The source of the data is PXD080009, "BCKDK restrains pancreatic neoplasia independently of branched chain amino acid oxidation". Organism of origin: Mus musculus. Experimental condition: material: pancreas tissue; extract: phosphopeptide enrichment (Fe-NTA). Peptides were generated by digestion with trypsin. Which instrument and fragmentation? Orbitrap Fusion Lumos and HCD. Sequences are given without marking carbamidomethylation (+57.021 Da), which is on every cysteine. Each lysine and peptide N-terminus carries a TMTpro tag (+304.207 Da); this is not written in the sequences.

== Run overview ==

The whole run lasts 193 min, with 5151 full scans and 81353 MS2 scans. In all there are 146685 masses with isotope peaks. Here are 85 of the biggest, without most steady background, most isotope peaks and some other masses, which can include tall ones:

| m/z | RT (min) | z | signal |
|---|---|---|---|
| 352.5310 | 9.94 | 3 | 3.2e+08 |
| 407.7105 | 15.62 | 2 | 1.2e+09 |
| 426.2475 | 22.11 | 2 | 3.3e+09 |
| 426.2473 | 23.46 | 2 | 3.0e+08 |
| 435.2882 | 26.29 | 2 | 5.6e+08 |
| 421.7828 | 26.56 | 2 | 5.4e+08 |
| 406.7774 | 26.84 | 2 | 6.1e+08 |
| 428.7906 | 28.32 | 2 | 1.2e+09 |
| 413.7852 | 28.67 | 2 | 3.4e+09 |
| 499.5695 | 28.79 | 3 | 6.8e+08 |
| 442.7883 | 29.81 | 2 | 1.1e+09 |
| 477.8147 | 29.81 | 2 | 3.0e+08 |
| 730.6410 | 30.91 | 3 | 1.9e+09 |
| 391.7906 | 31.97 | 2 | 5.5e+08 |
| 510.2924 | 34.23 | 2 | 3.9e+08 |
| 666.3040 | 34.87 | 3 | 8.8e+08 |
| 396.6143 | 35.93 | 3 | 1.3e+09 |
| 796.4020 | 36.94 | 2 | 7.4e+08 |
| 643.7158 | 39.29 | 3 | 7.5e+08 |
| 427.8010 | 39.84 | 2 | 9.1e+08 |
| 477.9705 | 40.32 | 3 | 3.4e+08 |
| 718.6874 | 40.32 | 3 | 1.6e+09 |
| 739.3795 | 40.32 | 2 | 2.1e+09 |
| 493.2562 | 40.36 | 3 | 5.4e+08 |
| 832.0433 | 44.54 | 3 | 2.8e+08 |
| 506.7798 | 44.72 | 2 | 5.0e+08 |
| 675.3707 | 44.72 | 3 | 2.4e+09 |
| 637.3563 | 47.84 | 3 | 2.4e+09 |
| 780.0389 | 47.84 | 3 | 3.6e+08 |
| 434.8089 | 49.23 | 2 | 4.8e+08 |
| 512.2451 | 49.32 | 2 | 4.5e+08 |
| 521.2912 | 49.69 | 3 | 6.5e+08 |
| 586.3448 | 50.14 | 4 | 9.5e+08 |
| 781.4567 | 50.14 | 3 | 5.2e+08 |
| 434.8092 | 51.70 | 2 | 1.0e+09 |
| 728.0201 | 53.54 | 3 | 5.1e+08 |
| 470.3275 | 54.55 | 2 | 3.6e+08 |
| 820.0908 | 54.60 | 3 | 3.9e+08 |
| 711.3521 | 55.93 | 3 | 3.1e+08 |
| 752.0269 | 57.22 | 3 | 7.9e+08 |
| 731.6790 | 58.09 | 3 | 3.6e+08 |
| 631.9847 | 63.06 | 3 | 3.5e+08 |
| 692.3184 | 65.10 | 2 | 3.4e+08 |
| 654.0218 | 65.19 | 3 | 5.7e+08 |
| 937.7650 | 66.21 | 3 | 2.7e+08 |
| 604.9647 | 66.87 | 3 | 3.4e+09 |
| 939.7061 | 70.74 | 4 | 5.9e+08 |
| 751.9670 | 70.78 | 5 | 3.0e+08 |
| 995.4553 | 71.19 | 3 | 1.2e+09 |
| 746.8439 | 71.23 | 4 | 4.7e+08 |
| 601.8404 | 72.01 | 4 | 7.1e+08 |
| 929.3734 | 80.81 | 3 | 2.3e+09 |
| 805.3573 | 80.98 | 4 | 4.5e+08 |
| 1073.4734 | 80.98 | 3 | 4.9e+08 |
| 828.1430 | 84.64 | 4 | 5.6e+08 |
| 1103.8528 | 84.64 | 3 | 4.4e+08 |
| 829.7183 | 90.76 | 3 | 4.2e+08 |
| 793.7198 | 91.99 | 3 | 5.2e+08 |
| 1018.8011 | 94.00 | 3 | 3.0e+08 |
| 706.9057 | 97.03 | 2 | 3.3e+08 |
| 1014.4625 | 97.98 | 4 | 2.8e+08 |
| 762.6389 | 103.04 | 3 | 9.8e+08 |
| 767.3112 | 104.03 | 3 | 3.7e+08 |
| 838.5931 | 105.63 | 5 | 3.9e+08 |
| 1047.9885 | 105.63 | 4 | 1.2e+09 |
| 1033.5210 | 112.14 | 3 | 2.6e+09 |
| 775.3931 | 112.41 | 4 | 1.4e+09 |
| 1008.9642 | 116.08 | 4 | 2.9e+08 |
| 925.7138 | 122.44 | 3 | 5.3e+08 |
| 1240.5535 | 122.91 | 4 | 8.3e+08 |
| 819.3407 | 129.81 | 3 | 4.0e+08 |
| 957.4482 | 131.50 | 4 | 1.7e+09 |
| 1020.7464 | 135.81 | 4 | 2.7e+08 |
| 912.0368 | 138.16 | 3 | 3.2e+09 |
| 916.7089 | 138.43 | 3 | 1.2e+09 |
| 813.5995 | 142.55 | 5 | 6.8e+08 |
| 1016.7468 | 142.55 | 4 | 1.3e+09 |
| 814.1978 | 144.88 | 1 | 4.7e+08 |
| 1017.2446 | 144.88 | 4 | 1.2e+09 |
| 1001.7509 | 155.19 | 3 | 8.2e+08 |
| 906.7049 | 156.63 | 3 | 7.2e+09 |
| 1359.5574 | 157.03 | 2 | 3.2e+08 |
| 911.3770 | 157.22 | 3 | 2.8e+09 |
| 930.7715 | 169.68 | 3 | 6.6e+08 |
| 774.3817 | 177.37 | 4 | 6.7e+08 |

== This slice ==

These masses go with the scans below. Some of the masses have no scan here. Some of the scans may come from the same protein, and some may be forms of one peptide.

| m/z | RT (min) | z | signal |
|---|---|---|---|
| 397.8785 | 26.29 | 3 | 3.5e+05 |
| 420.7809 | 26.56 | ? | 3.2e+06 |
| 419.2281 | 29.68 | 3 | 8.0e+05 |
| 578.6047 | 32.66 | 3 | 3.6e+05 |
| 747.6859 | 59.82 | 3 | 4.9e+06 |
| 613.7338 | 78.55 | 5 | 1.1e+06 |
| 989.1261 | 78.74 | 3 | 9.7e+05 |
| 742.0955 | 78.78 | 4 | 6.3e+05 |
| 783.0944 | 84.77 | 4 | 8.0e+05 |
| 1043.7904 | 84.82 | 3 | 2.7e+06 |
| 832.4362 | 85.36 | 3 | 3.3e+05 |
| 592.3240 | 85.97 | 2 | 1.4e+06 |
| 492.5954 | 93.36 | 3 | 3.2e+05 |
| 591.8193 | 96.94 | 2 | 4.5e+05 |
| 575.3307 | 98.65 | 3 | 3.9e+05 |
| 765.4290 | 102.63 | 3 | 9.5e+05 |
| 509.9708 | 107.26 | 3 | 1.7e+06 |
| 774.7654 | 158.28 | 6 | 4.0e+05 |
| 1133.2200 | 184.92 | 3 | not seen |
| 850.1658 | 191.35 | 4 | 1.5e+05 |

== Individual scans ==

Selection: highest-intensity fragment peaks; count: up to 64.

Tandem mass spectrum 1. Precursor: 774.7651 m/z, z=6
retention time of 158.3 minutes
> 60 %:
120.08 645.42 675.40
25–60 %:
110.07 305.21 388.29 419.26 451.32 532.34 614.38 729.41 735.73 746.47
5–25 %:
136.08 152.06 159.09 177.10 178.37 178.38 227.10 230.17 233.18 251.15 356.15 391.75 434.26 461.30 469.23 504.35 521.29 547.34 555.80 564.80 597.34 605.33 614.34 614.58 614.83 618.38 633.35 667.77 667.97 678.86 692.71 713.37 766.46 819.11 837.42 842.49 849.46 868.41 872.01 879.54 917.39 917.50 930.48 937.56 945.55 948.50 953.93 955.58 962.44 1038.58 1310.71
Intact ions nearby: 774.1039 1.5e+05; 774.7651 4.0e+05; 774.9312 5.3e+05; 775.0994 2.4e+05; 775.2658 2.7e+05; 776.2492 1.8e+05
Annotation: 451.32 = y1, 614.38 = y2, 729.41 = y3, 842.49 = y4, 955.58 = y5, 1310.71 = y8, 872.01 = y9++, 945.55 = y10++, 419.26 = b1, 532.34 = b2, 645.42 = b3, 391.75 = b4++, 521.29 = b7++, 564.80 = b8++, 614.34 = b9++, 678.86 = b10++, 692.71 = b14+++, 735.73 = b15+++, 819.11 = b17+++, 937.56 = y5-H2O, 555.80 = b8-H2O++, 605.33 = b9-H2O++, 713.37 = b11-H2O++, 504.35 = a2, 227.10 = internal-PE, 251.15 = internal-IH, 356.15 = internal-PEE, 469.23 = internal-PEEL, 766.46 = internal-WFK, 879.54 = internal-LWFK, 110.07 = immonium H, 120.08 = immonium F, 136.08 = immonium Y, 159.09 = immonium W, 305.21 = tag ion
Proposed sequence: NIIHGSDSVESAEKEIHLWFKPEELIDYK (prob. 99%)

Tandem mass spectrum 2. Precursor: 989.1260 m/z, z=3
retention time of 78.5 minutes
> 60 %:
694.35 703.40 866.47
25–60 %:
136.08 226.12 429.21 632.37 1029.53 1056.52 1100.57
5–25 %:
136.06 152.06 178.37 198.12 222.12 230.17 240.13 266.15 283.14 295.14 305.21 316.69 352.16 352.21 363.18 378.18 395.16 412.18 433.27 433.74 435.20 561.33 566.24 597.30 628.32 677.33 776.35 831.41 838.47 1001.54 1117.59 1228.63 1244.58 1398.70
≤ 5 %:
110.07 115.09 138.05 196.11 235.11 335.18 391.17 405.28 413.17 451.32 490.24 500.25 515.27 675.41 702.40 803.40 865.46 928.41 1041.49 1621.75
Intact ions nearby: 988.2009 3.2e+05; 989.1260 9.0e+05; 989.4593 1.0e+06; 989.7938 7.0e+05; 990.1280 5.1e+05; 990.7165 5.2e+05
Annotation: 429.21 = y4, 500.25 = y5, 597.30 = y6, 694.35 = y7, 831.41 = y8, 1056.52 = y10, 1244.58 = y12, 433.27 = b1, 561.33 = b2, 632.37 = b3, 703.40 = b4, 866.47 = b5, 1029.53 = b6, 1100.57 = b7, 1228.63 = b8, 412.18 = y4-NH3, 677.33 = y7-NH3, 1398.70 = b10-H3PO4, 405.28 = a1, 675.41 = a4, 838.47 = a5, 1001.54 = a6, 198.12 = internal-PQ-CO, 226.12 = internal-PQ, 235.11 = internal-AY, 266.15 = internal-PPA, 283.14 = internal-PQG, 363.18 = internal-PQH, 628.32 = internal-PQHPPA, 110.07 = immonium H, 136.08 = immonium Y, 305.21 = tag ion
Proposed sequence: QQAAYYAQTS[Phospho]PQGMPQHPPAPQGQ (prob. 90%); or QQAAYYAQT[Phospho]SPQGMPQHPPAPQGQ (prob. 10%)
The doubt is over which residue is modified.

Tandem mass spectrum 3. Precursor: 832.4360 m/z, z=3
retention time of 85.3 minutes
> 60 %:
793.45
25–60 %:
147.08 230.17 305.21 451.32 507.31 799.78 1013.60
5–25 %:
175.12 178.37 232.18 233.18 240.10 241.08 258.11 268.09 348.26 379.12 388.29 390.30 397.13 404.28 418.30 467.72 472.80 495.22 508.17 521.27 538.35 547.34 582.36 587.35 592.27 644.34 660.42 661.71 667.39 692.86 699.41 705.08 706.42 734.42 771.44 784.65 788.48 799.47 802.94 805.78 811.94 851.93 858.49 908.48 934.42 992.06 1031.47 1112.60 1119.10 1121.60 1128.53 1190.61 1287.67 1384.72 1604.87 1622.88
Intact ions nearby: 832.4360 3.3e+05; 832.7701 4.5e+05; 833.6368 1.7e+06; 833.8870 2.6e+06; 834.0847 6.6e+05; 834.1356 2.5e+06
Annotation: 451.32 = y1, 582.36 = y2, 793.45 = y4, 908.48 = y5, 1190.61 = y8, 1287.67 = y9, 644.34 = y9++, 1384.72 = y10, 692.86 = y10++, 418.30 = b1, 547.34 = b2, 660.42 = b3, 788.48 = b4, 472.80 = b5++, 851.93 = b12++, 1013.60 = b6-H3PO4, 507.31 = b6-H3PO4++, 1604.87 = b12-H3PO4, 802.94 = b12-H3PO4++, 390.30 = a1, 799.78 = parent-H3PO4+++, 495.22 = internal-PPNAD, 592.27 = internal-PPPNAD, 305.21 = tag ion
Proposed sequence: IELQRS[Phospho]PPPNADPNMK (prob. 99%)

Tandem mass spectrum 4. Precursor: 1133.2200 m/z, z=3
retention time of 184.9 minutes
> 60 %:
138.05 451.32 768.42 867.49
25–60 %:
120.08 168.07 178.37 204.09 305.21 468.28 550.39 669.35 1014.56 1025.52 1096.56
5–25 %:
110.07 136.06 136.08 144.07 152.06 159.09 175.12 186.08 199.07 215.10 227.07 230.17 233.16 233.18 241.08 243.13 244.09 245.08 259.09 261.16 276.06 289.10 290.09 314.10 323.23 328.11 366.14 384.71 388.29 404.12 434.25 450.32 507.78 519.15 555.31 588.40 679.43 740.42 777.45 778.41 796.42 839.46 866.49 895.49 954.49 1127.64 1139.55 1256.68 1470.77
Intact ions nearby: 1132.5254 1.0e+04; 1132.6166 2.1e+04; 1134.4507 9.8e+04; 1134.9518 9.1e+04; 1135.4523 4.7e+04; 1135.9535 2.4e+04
Annotation: 451.32 = y1, 550.39 = y2, 679.43 = y3, 839.46 = y4, 954.49 = y5, 1025.52 = y6, 1096.56 = y7, 468.28 = b1, 555.31 = b2, 669.35 = b3, 768.42 = b4, 867.49 = b5, 1014.56 = b6, 1127.64 = b7, 1256.68 = b8, 1470.77 = b10, 740.42 = a4, 215.10 = internal-VD, 233.16 = internal-FL-CO, 243.13 = internal-LE, 244.09 = internal-QD, 261.16 = internal-FL, 276.06 = internal-DC, 289.10 = internal-CQ, 404.12 = internal-DCQ, 519.15 = internal-DDCQ, 120.08 = immonium F, 136.08 = immonium Y, 305.21 = tag ion
Proposed sequence: YSNVVFLEVDVDDCQDVAADCEVK (prob. 99%)

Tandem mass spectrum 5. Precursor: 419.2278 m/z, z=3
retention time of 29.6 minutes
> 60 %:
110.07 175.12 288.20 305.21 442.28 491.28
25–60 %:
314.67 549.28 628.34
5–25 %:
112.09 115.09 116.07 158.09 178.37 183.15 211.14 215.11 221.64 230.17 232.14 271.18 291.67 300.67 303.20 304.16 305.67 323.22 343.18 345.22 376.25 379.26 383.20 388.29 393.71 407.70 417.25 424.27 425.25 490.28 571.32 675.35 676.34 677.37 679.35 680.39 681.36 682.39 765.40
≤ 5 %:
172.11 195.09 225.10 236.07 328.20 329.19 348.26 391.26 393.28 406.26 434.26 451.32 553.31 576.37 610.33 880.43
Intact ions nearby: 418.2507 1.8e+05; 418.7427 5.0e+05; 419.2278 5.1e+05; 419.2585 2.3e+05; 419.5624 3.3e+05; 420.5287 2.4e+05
Annotation: 175.12 = y1, 232.14 = y2, 345.22 = y3, 442.28 = y4, 221.64 = y4++, 571.32 = y5, 765.40 = y7, 383.20 = y7++, 880.43 = y8, 376.25 = b1, 491.28 = b2, 628.34 = b3, 314.67 = b3++, 343.18 = b4++, 407.70 = b5++, 158.09 = y1-NH3, 215.11 = y2-NH3, 328.20 = y3-NH3, 424.27 = y4-H2O, 425.25 = y4-NH3, 553.31 = y5-H2O, 610.33 = b3-H2O, 305.67 = b3-H2O++, 348.26 = a1, 183.15 = internal-PI-CO, 195.09 = internal-HG, 211.14 = internal-PI, 110.07 = immonium H, 112.09 = immonium R-NH3, 305.21 = tag ion
Proposed sequence: ADHGEPIGR (prob. 99%)

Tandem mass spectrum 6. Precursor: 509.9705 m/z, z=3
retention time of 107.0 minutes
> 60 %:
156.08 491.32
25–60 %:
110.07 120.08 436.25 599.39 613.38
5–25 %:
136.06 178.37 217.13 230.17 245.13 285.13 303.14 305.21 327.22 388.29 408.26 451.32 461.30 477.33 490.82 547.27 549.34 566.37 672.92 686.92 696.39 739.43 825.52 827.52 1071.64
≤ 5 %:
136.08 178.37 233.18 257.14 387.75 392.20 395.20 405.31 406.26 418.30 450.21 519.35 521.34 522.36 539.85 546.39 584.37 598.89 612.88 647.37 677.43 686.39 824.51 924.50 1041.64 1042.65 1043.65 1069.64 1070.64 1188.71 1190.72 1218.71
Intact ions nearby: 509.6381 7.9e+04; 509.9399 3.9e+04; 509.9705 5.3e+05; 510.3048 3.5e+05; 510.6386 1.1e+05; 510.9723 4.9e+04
Annotation: 156.08 = y1, 303.14 = y2, 450.21 = y3, 547.27 = y4, 436.25 = b1, 549.34 = b2, 491.32 = b3++, 539.85 = b4++, 613.38 = b5++, 686.92 = b6++, 285.13 = y2-H2O, 408.26 = a1, 521.34 = a2, 217.13 = internal-PF-CO, 245.13 = internal-PF, 392.20 = internal-PFF, 546.39 = internal-IK, 677.43 = internal-KPF, 110.07 = immonium H, 120.08 = immonium F, 305.21 = tag ion
Proposed sequence: MIKPFFH (prob. 99%)

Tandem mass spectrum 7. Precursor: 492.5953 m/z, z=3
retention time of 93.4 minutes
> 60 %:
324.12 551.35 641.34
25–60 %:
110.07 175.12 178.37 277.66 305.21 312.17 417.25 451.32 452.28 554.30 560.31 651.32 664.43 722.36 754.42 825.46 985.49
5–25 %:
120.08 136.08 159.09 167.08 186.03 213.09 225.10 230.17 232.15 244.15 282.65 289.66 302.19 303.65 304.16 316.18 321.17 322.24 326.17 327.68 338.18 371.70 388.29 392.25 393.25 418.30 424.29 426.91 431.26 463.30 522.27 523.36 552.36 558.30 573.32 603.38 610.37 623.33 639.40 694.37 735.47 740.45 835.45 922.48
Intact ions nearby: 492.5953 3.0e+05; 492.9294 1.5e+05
Annotation: 175.12 = y1, 304.16 = y2, 417.25 = y3, 554.30 = y4, 277.66 = y4++, 641.34 = y5, 321.17 = y5++, 754.42 = y6, 825.46 = y7, 985.49 = y8, 651.32 = b2, 722.36 = b3, 835.45 = b4, 922.48 = b5, 312.17 = y5-H2O++, 463.30 = a1, 623.33 = a2, 694.37 = a3, 225.10 = internal-SH, 338.18 = internal-LSH, 110.07 = immonium H, 159.09 = immonium W, 305.21 = tag ion
Proposed sequence: WCALSHLER (prob. 99%)
Further peaks fit a co-eluting peptide: FVIATSTK, 3+, precursor 492.31. Ions: 451.32 = y1, 551.35 = b2, 639.40 = y3, 664.43 = b3, 735.47 = b4, 740.45 = y4

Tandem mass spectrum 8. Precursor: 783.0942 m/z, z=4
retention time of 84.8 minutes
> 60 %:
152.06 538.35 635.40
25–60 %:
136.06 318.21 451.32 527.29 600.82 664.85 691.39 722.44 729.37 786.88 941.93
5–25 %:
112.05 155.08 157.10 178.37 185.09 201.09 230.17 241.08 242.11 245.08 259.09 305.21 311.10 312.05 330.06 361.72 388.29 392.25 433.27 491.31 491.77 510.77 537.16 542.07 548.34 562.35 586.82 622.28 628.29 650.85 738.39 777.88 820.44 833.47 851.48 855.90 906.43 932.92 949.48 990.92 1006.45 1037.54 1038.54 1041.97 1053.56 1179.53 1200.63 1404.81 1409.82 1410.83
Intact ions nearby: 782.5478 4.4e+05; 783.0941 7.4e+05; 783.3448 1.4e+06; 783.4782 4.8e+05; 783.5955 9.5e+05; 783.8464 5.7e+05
Annotation: 451.32 = y1, 538.35 = y2, 635.40 = y3, 318.21 = y3++, 722.44 = y4, 361.72 = y4++, 851.48 = y5, 491.77 = b6++, 1053.56 = b7, 527.29 = b7++, 1200.63 = b8, 600.82 = b8++, 664.85 = b9++, 729.37 = b10++, 786.88 = b11++, 833.47 = y5-H2O, 777.88 = b11-H2O++, 990.92 = b15-H3PO4++, 157.10 = internal-SP-CO, 185.09 = internal-SP, 201.09 = internal-EA, 245.08 = internal-ED, 305.21 = tag ion
Proposed sequence: RTEGYAAFQEDS[Phospho]S[Phospho]GDEAESPSK (prob. 99%)

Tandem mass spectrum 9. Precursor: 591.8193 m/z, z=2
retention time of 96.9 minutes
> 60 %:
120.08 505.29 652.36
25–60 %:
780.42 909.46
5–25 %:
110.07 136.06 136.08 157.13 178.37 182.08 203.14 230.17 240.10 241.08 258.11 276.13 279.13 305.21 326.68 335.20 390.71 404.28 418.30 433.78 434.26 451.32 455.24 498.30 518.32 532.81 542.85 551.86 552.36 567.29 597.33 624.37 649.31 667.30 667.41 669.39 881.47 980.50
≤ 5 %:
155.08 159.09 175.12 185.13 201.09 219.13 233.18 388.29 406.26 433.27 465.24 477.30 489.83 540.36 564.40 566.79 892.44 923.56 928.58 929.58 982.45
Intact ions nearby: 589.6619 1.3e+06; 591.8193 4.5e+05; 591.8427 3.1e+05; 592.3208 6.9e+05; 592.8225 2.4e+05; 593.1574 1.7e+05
Annotation: 203.14 = y2, 434.26 = b1, 505.29 = b2, 652.36 = b3, 780.42 = b4, 909.46 = b5, 980.50 = b6, 185.13 = y2-H2O, 892.44 = b5-NH3, 406.26 = a1, 477.30 = a2, 624.37 = a3, 881.47 = a5, 201.09 = internal-EA, 240.10 = internal-QE-H2O, 258.11 = internal-QE, 276.13 = internal-FQ, 120.08 = immonium F, 305.21 = tag ion
Proposed sequence: EAFQEALA (prob. 98%)

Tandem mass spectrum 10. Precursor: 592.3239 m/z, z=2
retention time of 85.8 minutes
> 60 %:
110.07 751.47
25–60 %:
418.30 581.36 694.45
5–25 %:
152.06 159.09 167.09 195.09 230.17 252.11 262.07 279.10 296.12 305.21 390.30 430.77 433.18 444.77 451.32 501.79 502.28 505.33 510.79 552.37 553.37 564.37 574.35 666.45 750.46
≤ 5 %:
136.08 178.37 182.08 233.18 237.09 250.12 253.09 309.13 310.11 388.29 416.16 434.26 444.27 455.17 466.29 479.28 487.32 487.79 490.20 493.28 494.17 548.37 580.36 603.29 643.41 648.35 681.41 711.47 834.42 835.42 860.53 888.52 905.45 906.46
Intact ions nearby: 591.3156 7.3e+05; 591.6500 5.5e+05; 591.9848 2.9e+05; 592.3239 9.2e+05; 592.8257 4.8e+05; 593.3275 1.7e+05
Annotation: 182.08 = y1, 296.12 = y2, 433.18 = y3, 490.20 = y4, 603.29 = y5, 418.30 = b1, 581.36 = b2, 694.45 = b3, 751.47 = b4, 888.52 = b5, 444.77 = b5++, 501.79 = b6++, 279.10 = y2-NH3, 416.16 = y3-NH3, 493.28 = b6-NH3++, 390.30 = a1, 553.37 = a2, 666.45 = a3, 860.53 = a5, 167.09 = internal-GH-CO, 195.09 = internal-GH, 252.11 = internal-HN, 309.13 = internal-GHN, 110.07 = immonium H, 136.08 = immonium Y, 305.21 = tag ion
Proposed sequence: LYLGHNY (prob. 99%)

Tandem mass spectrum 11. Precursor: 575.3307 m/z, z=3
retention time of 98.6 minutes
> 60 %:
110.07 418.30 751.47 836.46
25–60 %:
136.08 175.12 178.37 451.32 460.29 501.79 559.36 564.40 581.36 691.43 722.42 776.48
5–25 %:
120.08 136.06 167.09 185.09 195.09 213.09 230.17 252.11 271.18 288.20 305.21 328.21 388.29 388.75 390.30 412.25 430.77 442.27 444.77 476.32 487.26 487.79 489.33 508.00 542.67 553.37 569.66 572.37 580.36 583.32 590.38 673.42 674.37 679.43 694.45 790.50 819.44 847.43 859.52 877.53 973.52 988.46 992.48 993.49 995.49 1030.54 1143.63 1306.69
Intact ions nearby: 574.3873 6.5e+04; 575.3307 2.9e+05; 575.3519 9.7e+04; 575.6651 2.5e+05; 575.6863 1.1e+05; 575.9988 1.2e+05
Compared with scan 10, this peptide measures about 540.34 Da heavier. Recurring here: scan 10's b1, b2, b3, b4, b5++ and b6++. Moved by the same mass: scan 10's y1 to 722.42 (y6 here), y2 to 836.46 (y7 here), y3 to 973.52 (y8 here), y4 to 1030.54 (y9 here), y5 to 1143.63 (y10 here).
Annotation: 175.12 = y1, 288.20 = y2, 460.29 = y4, 559.36 = y5, 722.42 = y6, 836.46 = y7, 973.52 = y8, 487.26 = y8++, 1030.54 = y9, 1143.63 = y10, 1306.69 = y11, 418.30 = b1, 581.36 = b2, 694.45 = b3, 751.47 = b4, 444.77 = b5++, 501.79 = b6++, 583.32 = b7++, 271.18 = y2-NH3, 442.27 = y4-H2O, 819.44 = y7-NH3, 674.37 = b9-H2O++, 390.30 = a1, 553.37 = a2, 569.66 = parent-NH3+++, 167.09 = internal-GH-CO, 195.09 = internal-GH, 252.11 = internal-HN, 110.07 = immonium H, 136.08 = immonium Y, 305.21 = tag ion
Proposed sequence: LYLGHNYVTAIR (prob. 99%)

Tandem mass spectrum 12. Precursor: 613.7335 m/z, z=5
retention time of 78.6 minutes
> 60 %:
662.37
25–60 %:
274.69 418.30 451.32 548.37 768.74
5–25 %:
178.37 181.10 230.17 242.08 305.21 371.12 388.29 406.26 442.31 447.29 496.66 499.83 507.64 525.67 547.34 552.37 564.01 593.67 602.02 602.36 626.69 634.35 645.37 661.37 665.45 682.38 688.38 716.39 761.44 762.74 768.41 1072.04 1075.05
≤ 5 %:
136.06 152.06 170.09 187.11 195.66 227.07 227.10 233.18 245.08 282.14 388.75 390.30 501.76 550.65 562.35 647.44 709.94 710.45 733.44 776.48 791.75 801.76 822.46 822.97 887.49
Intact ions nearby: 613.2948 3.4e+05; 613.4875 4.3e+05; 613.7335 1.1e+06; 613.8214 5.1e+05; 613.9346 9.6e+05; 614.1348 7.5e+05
Annotation: 451.32 = y1, 442.31 = y2++, 499.83 = y3++, 496.66 = y5+++, 525.67 = y6+++, 564.01 = y7+++, 602.36 = y8+++, 645.37 = y9+++, 688.38 = y10+++, 768.74 = y13+++, 801.76 = y14+++, 418.30 = b1, 547.34 = b2, 662.37 = b3, 761.44 = b4, 887.49 = b6, 390.30 = a1, 733.44 = a4, 227.07 = internal-ED-H2O, 242.08 = internal-GS[Dehydrated]D, 245.08 = internal-ED, 371.12 = internal-GS[Dehydrated]DE, 305.21 = tag ion
Proposed sequence: IEDVGS[Dehydrated]DEEDDSGKDKK (prob. 65%); or IEDVGSDEEDDS[Dehydrated]GKDKK (prob. 10%); or IEDVGSD[Dehydrated]EEDDSGKDKK (prob. 5%); or something else (prob. 20%)
The doubt is over which residue is modified.

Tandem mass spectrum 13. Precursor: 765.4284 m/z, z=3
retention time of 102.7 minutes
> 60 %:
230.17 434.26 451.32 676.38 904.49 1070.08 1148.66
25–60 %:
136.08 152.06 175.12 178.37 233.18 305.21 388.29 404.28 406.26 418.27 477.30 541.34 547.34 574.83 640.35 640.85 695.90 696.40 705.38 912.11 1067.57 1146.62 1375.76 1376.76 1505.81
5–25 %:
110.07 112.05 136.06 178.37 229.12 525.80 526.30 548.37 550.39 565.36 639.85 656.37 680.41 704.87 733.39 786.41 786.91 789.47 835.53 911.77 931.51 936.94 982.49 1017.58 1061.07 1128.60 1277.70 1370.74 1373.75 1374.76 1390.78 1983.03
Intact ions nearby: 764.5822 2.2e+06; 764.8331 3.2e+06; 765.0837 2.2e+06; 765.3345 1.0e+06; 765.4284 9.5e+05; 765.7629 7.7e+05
Annotation: 175.12 = y1, 835.53 = y4, 418.27 = y4++, 1148.66 = y7, 574.83 = y7++, 1277.70 = y8, 1390.78 = y9, 695.90 = y9++, 1505.81 = y10, 434.26 = b1, 547.34 = b2, 676.38 = b3, 789.47 = b4, 904.49 = b5, 1017.58 = b6, 1146.62 = b7, 1373.75 = y9-NH3, 406.26 = a1, 305.21 = tag ion, 696.40 = y9++ isotope, 1374.76 = y9-NH3 isotope, 1375.76 = y9-NH3 2nd isotope, 1376.76 = y9-NH3 3rd isotope
Proposed sequence: EIEIDIEPTDKVER (prob. 99%)

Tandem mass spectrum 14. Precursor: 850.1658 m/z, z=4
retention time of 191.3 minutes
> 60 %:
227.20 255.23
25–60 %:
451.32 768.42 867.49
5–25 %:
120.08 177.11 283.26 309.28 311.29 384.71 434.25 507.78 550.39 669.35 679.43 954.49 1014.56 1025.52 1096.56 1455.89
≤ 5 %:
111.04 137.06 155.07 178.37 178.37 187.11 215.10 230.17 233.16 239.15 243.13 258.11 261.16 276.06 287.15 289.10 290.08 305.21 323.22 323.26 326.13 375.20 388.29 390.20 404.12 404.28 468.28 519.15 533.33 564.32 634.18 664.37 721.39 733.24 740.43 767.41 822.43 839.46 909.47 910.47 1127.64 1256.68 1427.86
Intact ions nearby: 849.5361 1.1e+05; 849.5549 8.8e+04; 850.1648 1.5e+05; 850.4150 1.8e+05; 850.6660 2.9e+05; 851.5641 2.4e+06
The same neutral mass as scan 4, at another charge, but 6 min later. Shared peaks include that scan's b8, y1, y2, y3, y4, y5, y6 and y7.
Annotation: 451.32 = y1, 550.39 = y2, 679.43 = y3, 839.46 = y4, 954.49 = y5, 1025.52 = y6, 1096.56 = y7, 468.28 = b1, 669.35 = b3, 768.42 = b4, 867.49 = b5, 1014.56 = b6, 1127.64 = b7, 1256.68 = b8, 822.43 = y4-NH3, 740.43 = a4, 258.11 = internal-AAD, 390.20 = internal-FLE, 404.12 = internal-DCQ, 519.15 = internal-DDCQ, 120.08 = immonium F, 305.21 = tag ion
Proposed sequence: YSNVVFLEVDVDDCQDVAADCEVK (prob. 99%)

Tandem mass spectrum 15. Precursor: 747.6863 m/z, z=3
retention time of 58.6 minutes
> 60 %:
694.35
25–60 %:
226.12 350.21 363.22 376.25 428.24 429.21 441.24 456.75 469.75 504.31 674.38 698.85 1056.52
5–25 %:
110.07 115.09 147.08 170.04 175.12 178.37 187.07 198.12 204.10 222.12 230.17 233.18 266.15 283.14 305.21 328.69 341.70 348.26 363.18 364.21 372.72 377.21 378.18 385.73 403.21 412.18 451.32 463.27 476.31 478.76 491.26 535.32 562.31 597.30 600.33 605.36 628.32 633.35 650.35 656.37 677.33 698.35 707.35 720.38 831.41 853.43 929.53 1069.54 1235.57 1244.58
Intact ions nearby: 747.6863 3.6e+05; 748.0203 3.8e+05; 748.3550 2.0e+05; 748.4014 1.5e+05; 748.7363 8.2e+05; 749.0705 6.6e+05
Relative to scan 2, the neutral mass is about 724.32 Da lighter. The peaks in common include that scan's y4, y6, y7, y8, y10 and y12. Moved by the same mass: that scan's b7 to 376.25 (b1 here), b8 to 504.31 (b2 here).
Annotation: 147.08 = y1, 204.10 = y2, 429.21 = y4, 597.30 = y6, 694.35 = y7, 831.41 = y8, 1056.52 = y10, 1244.58 = y12, 376.25 = b1, 504.31 = b2, 605.36 = b3, 187.07 = y2-NH3, 412.18 = y4-NH3, 677.33 = y7-NH3, 674.38 = b4-H3PO4, 348.26 = a1, 476.31 = a2, 266.15 = internal-PPA, 283.14 = internal-PQG, 363.18 = internal-PQH, 403.21 = internal-HPPA, 491.26 = internal-PPAPQ, 628.32 = internal-PQHPPA, 110.07 = immonium H, 305.21 = tag ion
Proposed sequence: AQTS[Phospho]PQGMPQHPPAPQGQ (prob. 99%)

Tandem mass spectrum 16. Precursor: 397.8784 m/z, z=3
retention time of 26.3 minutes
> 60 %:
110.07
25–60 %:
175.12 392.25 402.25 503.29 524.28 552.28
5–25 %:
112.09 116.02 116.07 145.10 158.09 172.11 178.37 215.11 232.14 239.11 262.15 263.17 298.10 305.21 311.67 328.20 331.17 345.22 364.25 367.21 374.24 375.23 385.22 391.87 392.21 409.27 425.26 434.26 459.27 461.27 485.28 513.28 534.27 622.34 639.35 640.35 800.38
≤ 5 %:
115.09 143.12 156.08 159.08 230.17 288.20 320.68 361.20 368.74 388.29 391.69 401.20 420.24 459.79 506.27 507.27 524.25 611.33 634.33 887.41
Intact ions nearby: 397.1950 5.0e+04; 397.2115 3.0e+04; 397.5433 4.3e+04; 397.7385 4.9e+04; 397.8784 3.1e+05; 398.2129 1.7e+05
Annotation: 175.12 = y1, 232.14 = y2, 345.22 = y3, 402.25 = y4, 503.29 = y5, 640.35 = y6, 320.68 = y6++, 800.38 = y7, 392.25 = b1, 552.28 = b2, 158.09 = y1-NH3, 215.11 = y2-NH3, 328.20 = y3-NH3, 385.22 = y4-NH3, 485.28 = y5-H2O, 622.34 = y6-H2O, 311.67 = y6-H2O++, 391.69 = y7-H2O++, 534.27 = b2-H2O, 364.25 = a1, 524.28 = a2, 391.87 = parent-H2O+++, 159.08 = internal-TG, 239.11 = internal-HT, 298.10 = internal-CH, 110.07 = immonium H, 112.09 = immonium R-NH3, 305.21 = tag ion, 392.21 = parent-H2O+++ isotope
Proposed sequence: SCHTGLGR (prob. 98%)

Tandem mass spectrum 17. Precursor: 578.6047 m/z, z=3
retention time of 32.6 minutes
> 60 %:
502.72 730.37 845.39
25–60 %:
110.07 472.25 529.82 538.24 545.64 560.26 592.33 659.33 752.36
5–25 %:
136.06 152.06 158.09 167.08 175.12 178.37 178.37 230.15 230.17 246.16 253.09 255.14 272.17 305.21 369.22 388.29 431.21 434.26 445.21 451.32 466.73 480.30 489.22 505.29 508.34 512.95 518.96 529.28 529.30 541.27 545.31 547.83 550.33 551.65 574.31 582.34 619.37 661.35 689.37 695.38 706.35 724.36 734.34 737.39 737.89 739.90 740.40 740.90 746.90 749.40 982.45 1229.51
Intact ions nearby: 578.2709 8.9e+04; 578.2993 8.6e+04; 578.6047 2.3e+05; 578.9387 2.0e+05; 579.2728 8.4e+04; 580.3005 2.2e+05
Annotation: 175.12 = y1, 272.17 = y2, 489.22 = y4, 560.26 = y5, 659.33 = y6, 730.37 = y7, 845.39 = y8, 982.45 = y9, 1229.51 = y11, 434.26 = b1, 505.29 = b2, 592.33 = b3, 752.36 = b4, 445.21 = b5++, 502.72 = b6++, 538.24 = b7++, 158.09 = y1-NH3, 255.14 = y2-NH3, 574.31 = b3-H2O, 734.34 = b4-H2O, 724.36 = a4, 253.09 = internal-HD, 110.07 = immonium H, 305.21 = tag ion
Proposed sequence: EASCHDAVAGCPR (prob. 99%)

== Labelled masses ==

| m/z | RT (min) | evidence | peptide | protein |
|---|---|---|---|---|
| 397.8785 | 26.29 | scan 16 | SCHTGLGR | Tf (or a close relative) |
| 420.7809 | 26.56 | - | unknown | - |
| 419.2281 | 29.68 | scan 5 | ADHGEPIGR | Hsp90ab1 |
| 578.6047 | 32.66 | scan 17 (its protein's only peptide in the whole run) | EASCHDAVAGCPR | Spink1 (rests on one peptide) |
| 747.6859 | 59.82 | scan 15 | AQTS[Phospho]PQGMPQHPPAPQGQ | Fubp1 |
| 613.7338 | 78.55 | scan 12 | IEDVGS[Dehydrated]DEEDDSGKDKK (uncertain) | Hsp90ab1, if the peptide is right |
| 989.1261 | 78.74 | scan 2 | QQAAYYAQTS[Phospho]PQGMPQHPPAPQGQ (site uncertain) | Fubp1 |
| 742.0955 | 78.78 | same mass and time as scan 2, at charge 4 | QQAAYYAQTS[Phospho]PQGMPQHPPAPQGQ (site uncertain) | Fubp1 |
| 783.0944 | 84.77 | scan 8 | RTEGYAAFQEDS[Phospho]S[Phospho]GDEAESPSK | Ralbp1 |
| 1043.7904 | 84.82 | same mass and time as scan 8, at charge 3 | RTEGYAAFQEDS[Phospho]S[Phospho]GDEAESPSK | Ralbp1 |
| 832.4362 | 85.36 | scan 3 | IELQRS[Phospho]PPPNADPNMK | Fubp1 |
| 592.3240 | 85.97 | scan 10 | LYLGHNY | Tf |
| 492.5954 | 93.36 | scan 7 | WCALSHLER | Tf |
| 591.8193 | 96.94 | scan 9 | EAFQEALA | Txn |
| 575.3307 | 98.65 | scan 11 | LYLGHNYVTAIR | Tf |
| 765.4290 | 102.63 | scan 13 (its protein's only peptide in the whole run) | EIEIDIEPTDKVER | Nedd8 (rests on one peptide) |
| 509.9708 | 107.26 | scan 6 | MIKPFFH | Txn |
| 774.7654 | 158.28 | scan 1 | NIIHGSDSVESAEKEIHLWFKPEELIDYK | Nme2 |
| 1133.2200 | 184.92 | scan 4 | YSNVVFLEVDVDDCQDVAADCEVK | Txn |
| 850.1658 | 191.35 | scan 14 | YSNVVFLEVDVDDCQDVAADCEVK | Txn |

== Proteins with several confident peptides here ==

- Scans 2, 3 and 15: 3 peptides of Far upstream element-binding protein 1 (Fubp1, A0A0G2JGW9). These scans cover residues 406-421 and 620-643 of its 643 residues.
- Scans 4, 6, 9 and 14: 3 peptides of Thioredoxin (Txn, P10639). These scans cover residues 9-16, 37-43 and 49-72 of its 105 residues.
- Scans 7, 10, 11 and 16: 4 peptides of Serotransferrin (Tf, Q921I1). These scans cover residues 136-143, 332-343 and 362-370 of its 697 residues. 1 of the peptides could also come from a close relative.